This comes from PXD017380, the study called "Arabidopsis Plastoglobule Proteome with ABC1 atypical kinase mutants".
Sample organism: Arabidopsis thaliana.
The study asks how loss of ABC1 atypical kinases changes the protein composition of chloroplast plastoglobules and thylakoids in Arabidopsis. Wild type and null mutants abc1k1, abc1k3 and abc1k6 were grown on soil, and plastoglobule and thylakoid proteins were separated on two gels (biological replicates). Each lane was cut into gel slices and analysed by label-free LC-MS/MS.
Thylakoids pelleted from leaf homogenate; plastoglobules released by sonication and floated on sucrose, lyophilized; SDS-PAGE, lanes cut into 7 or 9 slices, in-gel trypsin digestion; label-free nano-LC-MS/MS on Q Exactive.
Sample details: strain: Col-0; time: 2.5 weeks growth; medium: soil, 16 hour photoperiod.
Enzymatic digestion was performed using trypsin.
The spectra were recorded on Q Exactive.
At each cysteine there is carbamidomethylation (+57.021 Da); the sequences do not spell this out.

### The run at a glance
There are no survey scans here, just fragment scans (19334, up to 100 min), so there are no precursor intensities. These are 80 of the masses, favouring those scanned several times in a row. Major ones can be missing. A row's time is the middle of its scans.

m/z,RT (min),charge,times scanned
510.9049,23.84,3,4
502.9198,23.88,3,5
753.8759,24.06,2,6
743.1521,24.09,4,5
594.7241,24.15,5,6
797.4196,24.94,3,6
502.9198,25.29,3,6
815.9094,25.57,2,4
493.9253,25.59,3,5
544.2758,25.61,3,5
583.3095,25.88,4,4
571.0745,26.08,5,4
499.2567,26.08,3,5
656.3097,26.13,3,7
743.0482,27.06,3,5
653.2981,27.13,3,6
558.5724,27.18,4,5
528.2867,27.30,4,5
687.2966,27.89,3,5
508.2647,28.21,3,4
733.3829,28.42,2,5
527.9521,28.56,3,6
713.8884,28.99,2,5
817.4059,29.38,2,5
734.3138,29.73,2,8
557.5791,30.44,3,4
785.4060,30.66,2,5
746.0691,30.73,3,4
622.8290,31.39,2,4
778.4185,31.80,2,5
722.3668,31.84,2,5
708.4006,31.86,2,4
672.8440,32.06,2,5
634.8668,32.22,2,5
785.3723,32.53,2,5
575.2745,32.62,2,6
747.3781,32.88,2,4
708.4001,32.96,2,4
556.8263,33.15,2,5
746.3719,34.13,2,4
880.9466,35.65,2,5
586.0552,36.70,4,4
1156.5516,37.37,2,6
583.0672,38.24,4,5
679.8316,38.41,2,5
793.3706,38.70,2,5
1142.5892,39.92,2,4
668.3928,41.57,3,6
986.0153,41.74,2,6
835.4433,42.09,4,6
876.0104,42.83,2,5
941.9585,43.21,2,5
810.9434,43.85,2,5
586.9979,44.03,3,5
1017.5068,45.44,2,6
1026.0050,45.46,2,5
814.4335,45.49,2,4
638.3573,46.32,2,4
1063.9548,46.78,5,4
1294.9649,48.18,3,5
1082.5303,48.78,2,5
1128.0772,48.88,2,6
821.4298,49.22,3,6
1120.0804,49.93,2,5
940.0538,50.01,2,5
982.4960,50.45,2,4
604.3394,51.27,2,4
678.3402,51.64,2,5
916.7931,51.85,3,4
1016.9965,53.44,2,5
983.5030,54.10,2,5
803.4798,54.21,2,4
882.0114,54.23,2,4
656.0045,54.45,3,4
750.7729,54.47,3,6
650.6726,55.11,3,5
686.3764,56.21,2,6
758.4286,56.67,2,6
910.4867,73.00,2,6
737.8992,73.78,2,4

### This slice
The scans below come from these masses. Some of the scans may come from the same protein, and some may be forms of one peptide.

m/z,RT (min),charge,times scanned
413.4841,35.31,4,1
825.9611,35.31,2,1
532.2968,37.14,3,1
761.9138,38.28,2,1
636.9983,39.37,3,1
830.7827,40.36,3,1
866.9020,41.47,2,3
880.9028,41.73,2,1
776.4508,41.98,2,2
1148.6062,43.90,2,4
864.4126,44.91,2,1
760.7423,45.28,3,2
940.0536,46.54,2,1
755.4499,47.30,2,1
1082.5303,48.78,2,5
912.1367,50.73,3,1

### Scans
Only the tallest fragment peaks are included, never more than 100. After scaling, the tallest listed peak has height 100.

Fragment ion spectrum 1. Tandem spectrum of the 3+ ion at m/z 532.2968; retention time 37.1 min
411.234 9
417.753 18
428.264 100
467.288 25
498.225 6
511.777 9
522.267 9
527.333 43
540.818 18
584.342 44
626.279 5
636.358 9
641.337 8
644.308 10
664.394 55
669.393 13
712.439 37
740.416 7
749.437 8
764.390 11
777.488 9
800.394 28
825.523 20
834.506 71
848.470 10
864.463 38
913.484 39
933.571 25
Labelled peaks: {"y4": 428.264, "y5 +V": 527.333, "y6 +H": 664.394, "y8 +GL": 834.506, "y8^2+": 417.753, "y9 +V": 933.571, "y9^2+": 467.288, "y10^2+ +F": 540.818, "y11^2+ +S": 584.342, "y13^2+ +GL": 669.393, "y4-17": 411.234, "b5-17": 498.225, "b6-18": 644.308, "b8-18": 800.394, "b9-18": 913.484}
Leading candidate: QEGLSFVGLHVPVGR
Match confidence: very high

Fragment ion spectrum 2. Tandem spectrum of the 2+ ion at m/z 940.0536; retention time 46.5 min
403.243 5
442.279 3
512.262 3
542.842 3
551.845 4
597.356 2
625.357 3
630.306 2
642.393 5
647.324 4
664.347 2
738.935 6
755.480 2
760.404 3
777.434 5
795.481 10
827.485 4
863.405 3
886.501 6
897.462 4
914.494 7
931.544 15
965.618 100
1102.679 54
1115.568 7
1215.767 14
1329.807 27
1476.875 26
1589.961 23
Labelled peaks: {"y4": 442.279, "y6 +SI": 642.393, "y7 +L": 755.480, "y9 +PL": 965.618, "y10 +H": 1102.679, "y10^2+": 551.845, "y11 +L": 1215.767, "y12 +N": 1329.807, "y13 +F": 1476.875, "y13^2+": 738.935, "y14 +L": 1589.961, "y14^2+": 795.481, "b5": 664.347, "b6 +L": 777.434, "b7 +H": 914.494, "y10-18^2+": 542.842, "b5-17": 647.324, "b6-17": 760.404, "b7-17": 897.462, "a7": 886.501, "p-17^2+": 931.544, "FNLH internal": 512.262}
Leading candidate: W(+3.99)VLFNLHPLLSIGLPR
Match confidence: high

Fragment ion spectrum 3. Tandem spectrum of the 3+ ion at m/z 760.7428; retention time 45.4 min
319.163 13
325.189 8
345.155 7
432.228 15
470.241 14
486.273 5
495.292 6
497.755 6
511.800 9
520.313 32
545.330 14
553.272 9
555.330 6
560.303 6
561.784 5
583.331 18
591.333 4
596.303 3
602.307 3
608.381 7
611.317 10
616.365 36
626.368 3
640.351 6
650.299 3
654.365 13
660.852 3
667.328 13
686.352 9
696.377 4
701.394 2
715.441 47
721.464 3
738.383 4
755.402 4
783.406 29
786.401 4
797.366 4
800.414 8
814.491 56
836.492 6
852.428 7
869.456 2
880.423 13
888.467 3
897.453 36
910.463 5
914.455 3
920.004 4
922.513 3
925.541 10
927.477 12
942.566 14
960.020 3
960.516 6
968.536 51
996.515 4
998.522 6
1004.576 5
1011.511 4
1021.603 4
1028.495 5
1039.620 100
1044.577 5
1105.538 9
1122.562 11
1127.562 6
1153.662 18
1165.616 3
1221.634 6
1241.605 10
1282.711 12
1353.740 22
Labelled peaks: {"y3 +DGK": 319.163, "y5 +LL": 545.330, "y6 +A": 616.365, "y7 +V": 715.441, "y9 +QV": 942.566, "y10 +P": 1039.620, "y10^2+": 520.313, "y11 +N": 1153.662, "y12 +E": 1282.711, "y13 +A": 1353.740, "y18^2+": 920.004, "y19^2+ +P": 968.536, "b3 +VNM": 345.155, "b7": 667.328, "b9 +FI": 927.477, "b10 +A": 998.522, "b11 +E": 1127.562, "b12 +N": 1241.605, "y9-17": 925.541, "y10-18": 1021.603, "y10-17^2+": 511.800, "y19-17^2+": 960.020, "b7-17": 650.299, "b8-17": 797.366, "b9-17": 910.463, "PQV internal": 325.189, "PPGAF internal": 470.241, "PGAFI internal": 486.273, "PQVVA internal": 495.292, "PPGAFI internal": 583.331, "PQVVAL internal": 608.381, "y19-17^2+ M+1": 960.516}
Leading candidate: VNMPPGAFIAENPQVVALLDGK
Match confidence: very high

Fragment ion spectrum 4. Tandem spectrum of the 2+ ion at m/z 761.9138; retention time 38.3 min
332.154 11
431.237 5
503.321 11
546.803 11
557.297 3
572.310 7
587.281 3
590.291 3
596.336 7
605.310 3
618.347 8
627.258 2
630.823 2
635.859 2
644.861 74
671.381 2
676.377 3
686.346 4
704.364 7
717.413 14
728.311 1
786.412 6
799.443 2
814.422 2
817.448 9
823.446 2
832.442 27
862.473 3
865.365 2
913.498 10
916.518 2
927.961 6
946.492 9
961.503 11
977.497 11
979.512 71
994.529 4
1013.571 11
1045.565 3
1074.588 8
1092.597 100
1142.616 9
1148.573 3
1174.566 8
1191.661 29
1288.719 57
Labelled peaks: {"y4": 503.321, "y5 +D": 618.347, "y6 +V": 717.413, "y7 +D": 832.442, "y8 +F": 979.512, "y9 +L": 1092.597, "y9^2+": 546.803, "y10 +V": 1191.661, "y10^2+": 596.336, "y11 +P": 1288.719, "y11^2+": 644.861, "y8-18": 961.503, "y9-18": 1074.588, "y11-18^2+": 635.859, "PVLFD internal": 572.310, "PVLFDV internal": 671.381}
Leading candidate: SFPVLFDVDKVEK
Match confidence: very high

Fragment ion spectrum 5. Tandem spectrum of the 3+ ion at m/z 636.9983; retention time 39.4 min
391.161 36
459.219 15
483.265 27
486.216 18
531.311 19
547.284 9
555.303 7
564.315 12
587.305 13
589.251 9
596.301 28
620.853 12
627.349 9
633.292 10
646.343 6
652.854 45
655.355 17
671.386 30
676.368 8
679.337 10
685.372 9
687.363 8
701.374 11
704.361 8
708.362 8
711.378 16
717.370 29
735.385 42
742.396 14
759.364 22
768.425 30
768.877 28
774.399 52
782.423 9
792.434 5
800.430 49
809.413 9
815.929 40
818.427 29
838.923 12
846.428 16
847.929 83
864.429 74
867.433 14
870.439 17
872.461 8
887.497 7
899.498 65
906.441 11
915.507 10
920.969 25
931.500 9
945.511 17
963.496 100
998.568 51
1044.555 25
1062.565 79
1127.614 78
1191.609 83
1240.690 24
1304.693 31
Labelled peaks: {"y6": 735.385, "y7 +E": 864.429, "y8 +V": 963.496, "y9 +V": 1062.565, "y10 +E": 1191.609, "y11 +L": 1304.693, "y11^2+": 652.854, "y12^2+ +E": 717.370, "y13^2+ +N": 774.399, "y14^2+ +F": 847.929, "y6-64": 671.386, "y7-64": 800.430, "y8-64": 899.498, "y9-64": 998.568, "y9-18": 1044.555, "y10-64": 1127.614, "y10-18^2+": 587.305, "y11-64": 1240.690, "y11-64^2+": 620.853, "y12-64^2+": 685.372, "y12-18^2+": 708.362, "y13-64^2+": 742.396, "y14-64^2+": 815.929, "y14-18^2+": 838.923, "FNE internal": 391.161}
Leading candidate: TLFNELEVVEGM(+15.99)KLDR
Match confidence: moderate
Not ruled out: TLFNELEVVEGM(+15.99)KIDR, very low

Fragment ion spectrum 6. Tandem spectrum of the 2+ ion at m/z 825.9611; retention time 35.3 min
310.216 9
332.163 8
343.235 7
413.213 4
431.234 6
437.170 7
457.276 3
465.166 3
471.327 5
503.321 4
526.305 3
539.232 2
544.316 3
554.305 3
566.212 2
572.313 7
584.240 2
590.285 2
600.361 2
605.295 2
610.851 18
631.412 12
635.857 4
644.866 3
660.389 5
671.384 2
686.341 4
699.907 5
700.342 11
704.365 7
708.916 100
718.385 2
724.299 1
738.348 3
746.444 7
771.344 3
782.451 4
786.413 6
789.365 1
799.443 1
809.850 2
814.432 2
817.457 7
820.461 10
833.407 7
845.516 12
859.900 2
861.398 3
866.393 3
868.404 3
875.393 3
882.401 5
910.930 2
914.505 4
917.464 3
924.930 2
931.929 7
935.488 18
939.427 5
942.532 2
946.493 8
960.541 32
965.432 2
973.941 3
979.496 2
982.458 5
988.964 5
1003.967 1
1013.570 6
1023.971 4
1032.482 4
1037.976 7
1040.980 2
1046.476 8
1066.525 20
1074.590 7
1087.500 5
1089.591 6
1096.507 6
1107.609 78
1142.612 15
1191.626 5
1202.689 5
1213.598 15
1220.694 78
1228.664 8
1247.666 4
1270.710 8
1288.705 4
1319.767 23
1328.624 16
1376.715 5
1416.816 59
Relative to scan 4, this peptide measures about 128.09 Da heavier. Shifted by that mass: scan 4's y4 to 631.412 (y5 here), y5 to 746.444 (y6 here), y6 to 845.516 (y7 here), y7 to 960.541 (y8 here), y8 to 1107.609 (y9 here).
Labelled peaks: {"y4": 503.321, "y5 +K": 631.412, "y6 +D": 746.444, "y7 +V": 845.516, "y8 +D": 960.541, "y9 +F": 1107.609, "y9^2+": 554.305, "y10 +L": 1220.694, "y10^2+": 610.851, "y11 +V": 1319.767, "y11^2+": 660.389, "y12 +P": 1416.816, "y12^2+": 708.916, "y13^2+ +F": 782.451, "b3 +SFP": 332.163, "b4 +V": 431.234, "b5 +L": 544.316, "b11": 1247.666, "b12 +E": 1376.715, "y8-18": 942.532, "y9-18": 1089.591, "y10-18": 1202.689, "y12-18^2+": 699.907, "b5-18": 526.305, "p-17^2+": 817.457, "PVL internal": 310.216, "PVLFD internal": 572.313, "PVLFDV internal": 671.384}
Leading candidate: SFPVLFDVDKVEKK
Match confidence: very high

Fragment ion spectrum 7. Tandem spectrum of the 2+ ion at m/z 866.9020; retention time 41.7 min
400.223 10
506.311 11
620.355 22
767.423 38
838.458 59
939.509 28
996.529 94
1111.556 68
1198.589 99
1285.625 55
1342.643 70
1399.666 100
Labelled peaks: {"y4": 506.311, "y5 +N": 620.355, "y6 +F": 767.423, "y7 +A": 838.458, "y8 +T": 939.509, "y9 +G": 996.529, "y10 +D": 1111.556, "y11 +S": 1198.589, "y12 +S": 1285.625, "y13 +G": 1342.643, "y14 +G": 1399.666}
Leading candidate: ADFGGSSDGTAFNFLAR
Match confidence: very high

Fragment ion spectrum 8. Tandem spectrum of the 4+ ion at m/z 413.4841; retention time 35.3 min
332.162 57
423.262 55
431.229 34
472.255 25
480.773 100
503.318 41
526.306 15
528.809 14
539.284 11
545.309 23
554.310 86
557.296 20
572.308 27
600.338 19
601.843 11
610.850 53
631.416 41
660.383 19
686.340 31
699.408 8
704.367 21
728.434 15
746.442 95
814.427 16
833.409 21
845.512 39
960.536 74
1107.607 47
The same neutral mass as scan 6, in a different charge state and at about the same time. Shared peaks include that scan's y5, y6, y7, y8, y9, y9^2+, y10^2+ and y11^2+.
Labelled peaks: {"y4": 503.318, "y5 +K": 631.416, "y6 +D": 746.442, "y7 +V": 845.512, "y7^2+": 423.262, "y8 +D": 960.536, "y8^2+": 480.773, "y9 +F": 1107.607, "y9^2+": 554.310, "y10^2+ +L": 610.850, "y11^2+ +V": 660.383, "b3 +SFP": 332.162, "b4 +V": 431.229, "y6-18": 728.434, "y8-17^2+": 472.255, "y9-18^2+": 545.309, "y10-18^2+": 601.843, "b5-18": 526.306, "PVLFD internal": 572.308}
Leading candidate: SFPVLFDVDKVEKK
Match confidence: very high

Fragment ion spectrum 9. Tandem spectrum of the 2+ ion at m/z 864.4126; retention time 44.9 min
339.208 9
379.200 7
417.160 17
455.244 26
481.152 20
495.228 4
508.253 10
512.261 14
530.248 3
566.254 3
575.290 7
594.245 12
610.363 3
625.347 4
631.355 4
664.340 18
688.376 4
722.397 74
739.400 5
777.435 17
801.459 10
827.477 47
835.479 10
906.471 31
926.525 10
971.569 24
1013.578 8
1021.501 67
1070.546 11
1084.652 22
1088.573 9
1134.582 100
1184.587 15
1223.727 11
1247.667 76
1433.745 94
Labelled peaks: {"y4": 508.253, "y6 +GV": 664.340, "y7 +L": 777.435, "y8 +E": 906.471, "y9 +D": 1021.501, "y10 +I": 1134.582, "y11 +L": 1247.667, "y12 +W": 1433.745, "b3 +M(+15.99)M(+15.99)W": 481.152, "b4 +L": 594.245, "b3-64": 417.160, "b4-64": 530.248}
Leading candidate: M(+15.99)M(+15.99)WLIDELGVEGFR
Match confidence: very high

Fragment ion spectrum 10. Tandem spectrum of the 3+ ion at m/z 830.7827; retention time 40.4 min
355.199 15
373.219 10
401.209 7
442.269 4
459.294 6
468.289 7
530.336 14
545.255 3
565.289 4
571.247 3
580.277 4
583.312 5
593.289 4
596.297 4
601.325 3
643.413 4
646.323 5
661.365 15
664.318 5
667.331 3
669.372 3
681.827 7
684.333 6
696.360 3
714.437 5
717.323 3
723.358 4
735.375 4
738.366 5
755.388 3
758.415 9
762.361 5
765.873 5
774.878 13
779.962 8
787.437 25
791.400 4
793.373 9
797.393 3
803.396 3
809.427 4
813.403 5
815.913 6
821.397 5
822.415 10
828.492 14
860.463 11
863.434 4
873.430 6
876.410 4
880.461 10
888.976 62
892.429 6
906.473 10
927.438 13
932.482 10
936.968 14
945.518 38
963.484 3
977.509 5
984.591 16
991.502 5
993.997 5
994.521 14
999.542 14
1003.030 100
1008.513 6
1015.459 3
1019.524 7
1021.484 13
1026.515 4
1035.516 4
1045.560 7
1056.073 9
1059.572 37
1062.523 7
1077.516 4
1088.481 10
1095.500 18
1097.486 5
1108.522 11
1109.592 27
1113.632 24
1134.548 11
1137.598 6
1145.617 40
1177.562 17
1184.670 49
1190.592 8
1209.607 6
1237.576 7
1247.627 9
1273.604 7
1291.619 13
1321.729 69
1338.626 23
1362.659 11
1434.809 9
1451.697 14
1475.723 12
Labelled peaks: {"y4": 459.294, "y5 +A": 530.336, "y6 +I": 643.413, "y8 +NA": 828.492, "y10 +GV": 984.591, "y11 +E": 1113.632, "y12 +A": 1184.670, "y13 +H": 1321.729, "y13^2+": 661.365, "y14 +I": 1434.809, "y17^2+ +GNN": 860.463, "y18^2+ +G": 888.976, "y19^2+ +L": 945.518, "y20^2+ +D": 1003.030, "y21^2+ +I": 1059.572, "y23^2+ +AT": 1145.617, "b6": 601.325, "y4-17": 442.269, "y18-17^2+": 880.461, "y20-17^2+": 994.521, "b4-18": 355.199, "b5-18": 468.289, "b6-18": 583.312}
Leading candidate: SIATIDLGGNNIHAEGVNAIAQALK
Match confidence: very high

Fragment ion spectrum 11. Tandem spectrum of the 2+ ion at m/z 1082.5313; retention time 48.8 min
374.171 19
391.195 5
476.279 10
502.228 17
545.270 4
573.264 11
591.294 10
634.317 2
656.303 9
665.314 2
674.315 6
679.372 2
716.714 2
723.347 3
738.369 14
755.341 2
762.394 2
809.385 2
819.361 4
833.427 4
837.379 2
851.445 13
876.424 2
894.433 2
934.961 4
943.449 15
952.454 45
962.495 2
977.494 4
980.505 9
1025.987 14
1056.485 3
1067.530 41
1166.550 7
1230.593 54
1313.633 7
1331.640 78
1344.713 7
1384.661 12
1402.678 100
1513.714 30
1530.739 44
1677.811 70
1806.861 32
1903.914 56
Labelled peaks: {"y4": 476.279, "y5 +D": 591.294, "y6 +F": 738.369, "y7 +L": 851.445, "y8 +E": 980.505, "y9 +S": 1067.530, "y10 +Y": 1230.593, "y11 +T": 1331.640, "y12 +A": 1402.678, "y13 +Q": 1530.739, "y14 +F": 1677.811, "y15 +E": 1806.861, "y16 +P": 1903.914, "y16^2+": 952.454, "y17^2+ +F": 1025.987, "b5": 634.317, "b6 +Q": 762.394, "b7 +A": 833.427, "y8-18": 962.495, "y11-18": 1313.633, "y12-18": 1384.661, "y13-17": 1513.714, "y16-18^2+": 943.449, "b10-18": 1166.550, "FPE internal": 374.171, "PEFQ internal": 502.228, "PEFQAT internal": 674.315}
Leading candidate: IFPEFQATYSELFDSLEK
Match confidence: very high

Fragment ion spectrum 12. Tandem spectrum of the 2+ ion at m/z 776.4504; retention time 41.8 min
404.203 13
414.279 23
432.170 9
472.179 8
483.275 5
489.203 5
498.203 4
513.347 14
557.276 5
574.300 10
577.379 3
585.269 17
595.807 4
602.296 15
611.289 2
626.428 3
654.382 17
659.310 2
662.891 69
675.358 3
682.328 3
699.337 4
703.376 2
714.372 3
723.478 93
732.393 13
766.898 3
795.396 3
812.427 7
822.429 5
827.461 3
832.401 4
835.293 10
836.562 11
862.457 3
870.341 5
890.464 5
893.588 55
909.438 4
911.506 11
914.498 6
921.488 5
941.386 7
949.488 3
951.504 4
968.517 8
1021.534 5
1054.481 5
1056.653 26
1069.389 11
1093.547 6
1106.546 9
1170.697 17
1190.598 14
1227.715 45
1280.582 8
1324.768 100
Labelled peaks: {"y4": 414.279, "y5 +V": 513.347, "y6 +I": 626.428, "y7 +P": 723.478, "y8 +L": 836.562, "y9 +G": 893.588, "y10 +Y": 1056.653, "y11 +N": 1170.697, "y12 +G": 1227.715, "y13 +P": 1324.768, "y13^2+": 662.891, "b6": 659.310, "y13-17^2+": 654.382, "b9-17": 909.438, "PIVGPI internal": 577.379, "PGNYGL internal": 602.296}
Leading candidate: NIPGNYGLPIVGPIK
Match confidence: very high

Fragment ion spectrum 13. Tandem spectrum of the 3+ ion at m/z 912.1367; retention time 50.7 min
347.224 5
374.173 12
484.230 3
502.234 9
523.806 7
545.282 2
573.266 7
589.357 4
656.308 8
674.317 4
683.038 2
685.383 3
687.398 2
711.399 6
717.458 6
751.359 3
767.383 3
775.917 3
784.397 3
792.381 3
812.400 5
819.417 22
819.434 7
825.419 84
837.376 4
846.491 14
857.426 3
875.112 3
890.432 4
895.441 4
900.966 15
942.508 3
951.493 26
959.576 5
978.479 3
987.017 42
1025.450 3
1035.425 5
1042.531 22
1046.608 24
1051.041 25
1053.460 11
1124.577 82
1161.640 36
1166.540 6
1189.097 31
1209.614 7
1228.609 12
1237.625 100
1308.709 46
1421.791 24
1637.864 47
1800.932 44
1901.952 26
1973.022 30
Against scan 11, this peptide measures about 570.34 Da heavier. Moved by the same mass: that scan's y4 to 1046.608 (y9 here), y5 to 1161.640 (y10 here), y6 to 1308.709 (y11 here), y7 to 1421.791 (y12 here), y9 to 1637.864 (y14 here).
Labelled peaks: {"y3 +SLK": 347.224, "y5 +EL": 589.357, "y6 +K": 717.458, "y7 +E": 846.491, "y8 +L": 959.576, "y9 +S": 1046.608, "y9^2+": 523.806, "y10 +D": 1161.640, "y11 +F": 1308.709, "y12 +L": 1421.791, "y12^2+": 711.399, "y13^2+ +E": 775.917, "y14 +S": 1637.864, "y14^2+": 819.434, "y15 +Y": 1800.932, "y15^2+": 900.966, "y16 +T": 1901.952, "y16^2+": 951.493, "y17 +A": 1973.022, "y17^2+": 987.017, "y18^2+ +Q": 1051.041, "y19^2+ +F": 1124.577, "y20^2+ +E": 1189.097, "y21^2+ +P": 1237.625, "y21^3+": 825.419, "y18-17^2+": 1042.531, "y21-18^2+": 1228.609, "b10-18": 1166.540, "FPE internal": 374.173, "PEFQ internal": 502.234, "PEFQA internal": 573.266, "PEFQAT internal": 674.317}
Leading candidate: IFPEFQATYSELFDSLEKELSLK
Match confidence: very high

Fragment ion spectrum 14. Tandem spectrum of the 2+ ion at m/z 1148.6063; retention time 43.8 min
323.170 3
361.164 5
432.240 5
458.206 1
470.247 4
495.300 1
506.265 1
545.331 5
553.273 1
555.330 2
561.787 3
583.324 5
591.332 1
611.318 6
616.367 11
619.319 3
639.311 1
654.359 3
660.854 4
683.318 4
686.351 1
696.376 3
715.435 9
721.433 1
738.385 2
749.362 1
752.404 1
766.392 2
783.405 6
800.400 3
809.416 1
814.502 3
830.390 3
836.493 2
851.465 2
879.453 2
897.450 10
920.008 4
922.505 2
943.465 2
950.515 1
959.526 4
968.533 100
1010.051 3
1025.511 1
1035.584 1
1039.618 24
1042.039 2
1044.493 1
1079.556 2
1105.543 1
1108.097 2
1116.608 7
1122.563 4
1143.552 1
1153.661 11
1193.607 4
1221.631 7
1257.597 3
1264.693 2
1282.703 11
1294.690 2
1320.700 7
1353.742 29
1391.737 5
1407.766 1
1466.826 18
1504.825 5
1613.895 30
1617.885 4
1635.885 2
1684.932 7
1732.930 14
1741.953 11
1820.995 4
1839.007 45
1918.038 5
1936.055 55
Compared with scan 3, the neutral mass is about 15.99 Da heavier. Shared peaks include scan 3's y6, y7, y10, y11, y12, y13, y18^2+ and y19^2+. Moved by the same mass: scan 3's b7 to 683.318, b9 to 943.465, b11 to 1143.552, b12 to 1257.597.
Labelled peaks: {"y5": 545.331, "y6 +A": 616.367, "y7 +V": 715.435, "y8 +V": 814.502, "y10 +PQ": 1039.618, "y11 +N": 1153.661, "y12 +E": 1282.703, "y13 +A": 1353.742, "y14 +I": 1466.826, "y15 +F": 1613.895, "y16 +A": 1684.932, "y17 +G": 1741.953, "y18 +P": 1839.007, "y18^2+": 920.008, "y19 +P": 1936.055, "y19^2+": 968.533, "b4": 458.206, "b7 +PGA": 683.318, "b8 +F": 830.390, "b9 +I": 943.465, "b11 +AE": 1143.552, "b12 +N": 1257.597, "y12-18": 1264.693, "y18-18": 1820.995, "y19-18": 1918.038, "y19-18^2+": 959.526, "b7-64": 619.319, "b8-64": 766.392, "b10-64": 950.515, "b11-64": 1079.556, "p-64^2+": 1116.608, "PPGA internal": 323.170, "PPGAFI internal": 583.324}
Leading candidate: VNM(+15.99)PPGAFIAENPQVVALLDGK
Match confidence: very high

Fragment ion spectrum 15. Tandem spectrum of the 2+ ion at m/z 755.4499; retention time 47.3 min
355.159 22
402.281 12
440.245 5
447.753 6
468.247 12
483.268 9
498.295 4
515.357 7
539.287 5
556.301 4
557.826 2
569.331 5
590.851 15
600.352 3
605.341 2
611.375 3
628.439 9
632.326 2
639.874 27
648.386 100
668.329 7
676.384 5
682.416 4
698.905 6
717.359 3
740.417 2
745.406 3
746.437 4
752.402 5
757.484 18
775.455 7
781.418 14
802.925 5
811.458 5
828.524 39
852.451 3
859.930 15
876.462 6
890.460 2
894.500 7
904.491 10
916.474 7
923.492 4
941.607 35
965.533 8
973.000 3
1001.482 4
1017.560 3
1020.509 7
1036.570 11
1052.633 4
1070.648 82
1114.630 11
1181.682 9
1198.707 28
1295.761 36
Labelled peaks: {"y5": 515.357, "y6 +L": 628.439, "y7 +E": 757.484, "y8 +A": 828.524, "y9 +L": 941.607, "y10 +E": 1070.648, "y11 +Q": 1198.707, "y12 +P": 1295.761, "y12^2+": 648.386, "y13^2+ +T": 698.905, "y10-18": 1052.633, "y11-17": 1181.682, "y11-18^2+": 590.851, "y12-17^2+": 639.874, "PQEL internal": 468.247, "PQELA internal": 539.287, "PQELAE internal": 668.329}
Leading candidate: LTPQELAELIAAIK
Match confidence: very high

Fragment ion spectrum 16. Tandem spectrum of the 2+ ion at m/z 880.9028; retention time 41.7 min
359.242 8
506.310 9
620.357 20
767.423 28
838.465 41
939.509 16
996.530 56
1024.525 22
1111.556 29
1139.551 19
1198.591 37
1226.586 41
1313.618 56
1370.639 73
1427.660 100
Labelled peaks: {"y3 +LAR": 359.242, "y4 +F": 506.310, "y5 +N": 620.357, "y6 +F": 767.423, "y7 +A": 838.465, "y8 +T": 939.509, "y9 +G": 996.530, "y10 +D": 1111.556, "y11 +S": 1198.591, "y12 +S(+27.99)": 1313.618, "y13 +G": 1370.639, "y14 +G": 1427.660}
Leading candidate: ADFGGS(+27.99)SDGTAFNFLAR
Match confidence: low
Not ruled out: ADFGGSS(+27.99)DGTAFNFLAR, low

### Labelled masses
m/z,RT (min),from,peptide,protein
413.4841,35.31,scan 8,SFPVLFDVDKVEKK,CYP74A
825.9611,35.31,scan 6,SFPVLFDVDKVEKK,CYP74A
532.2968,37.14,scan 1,QEGLSFVGLHVPVGR,NIR1
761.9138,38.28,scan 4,SFPVLFDVDKVEK,CYP74A
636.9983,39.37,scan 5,TLFNELEVVEGM(+15.99)KLDR (I or L uncertain),CPN60 (or a close relative)
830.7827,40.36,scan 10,SIATIDLGGNNIHAEGVNAIAQALK,T10O24.12 (Q9XIK2)
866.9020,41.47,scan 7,ADFGGSSDGTAFNFLAR,CYP74A
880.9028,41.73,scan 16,ADFGGS(+27.99)SDGTAFNFLAR (site uncertain),CYP74A
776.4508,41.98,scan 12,NIPGNYGLPIVGPIK,CYP74A
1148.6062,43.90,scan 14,VNM(+15.99)PPGAFIAENPQVVALLDGK,CYP74A
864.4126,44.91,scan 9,M(+15.99)M(+15.99)WLIDELGVEGFR,NIR1
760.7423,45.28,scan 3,VNMPPGAFIAENPQVVALLDGK,CYP74A
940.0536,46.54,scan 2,W(+3.99)VLFNLHPLLSIGLPR,CYP74A
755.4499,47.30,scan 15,LTPQELAELIAAIK,GATB
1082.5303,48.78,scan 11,IFPEFQATYSELFDSLEK,CYP74A
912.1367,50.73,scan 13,IFPEFQATYSELFDSLEKELSLK,CYP74A

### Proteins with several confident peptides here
- Scans 1 and 9: 2 peptides of Ferredoxin--nitrite reductase, chloroplastic (NIR1, Q39161). These scans cover residues 333-346 and 384-398 of its 586 residues.
- Scans 2, 3, 4, 6, 7, 8, 11, 12, 13, 14 and 16: 8 peptides of Allene oxide synthase, chloroplastic (CYP74A, Q96242). These scans cover residues 56-70, 99-134, 182-204, 207-223 and 246-261 of its 518 residues.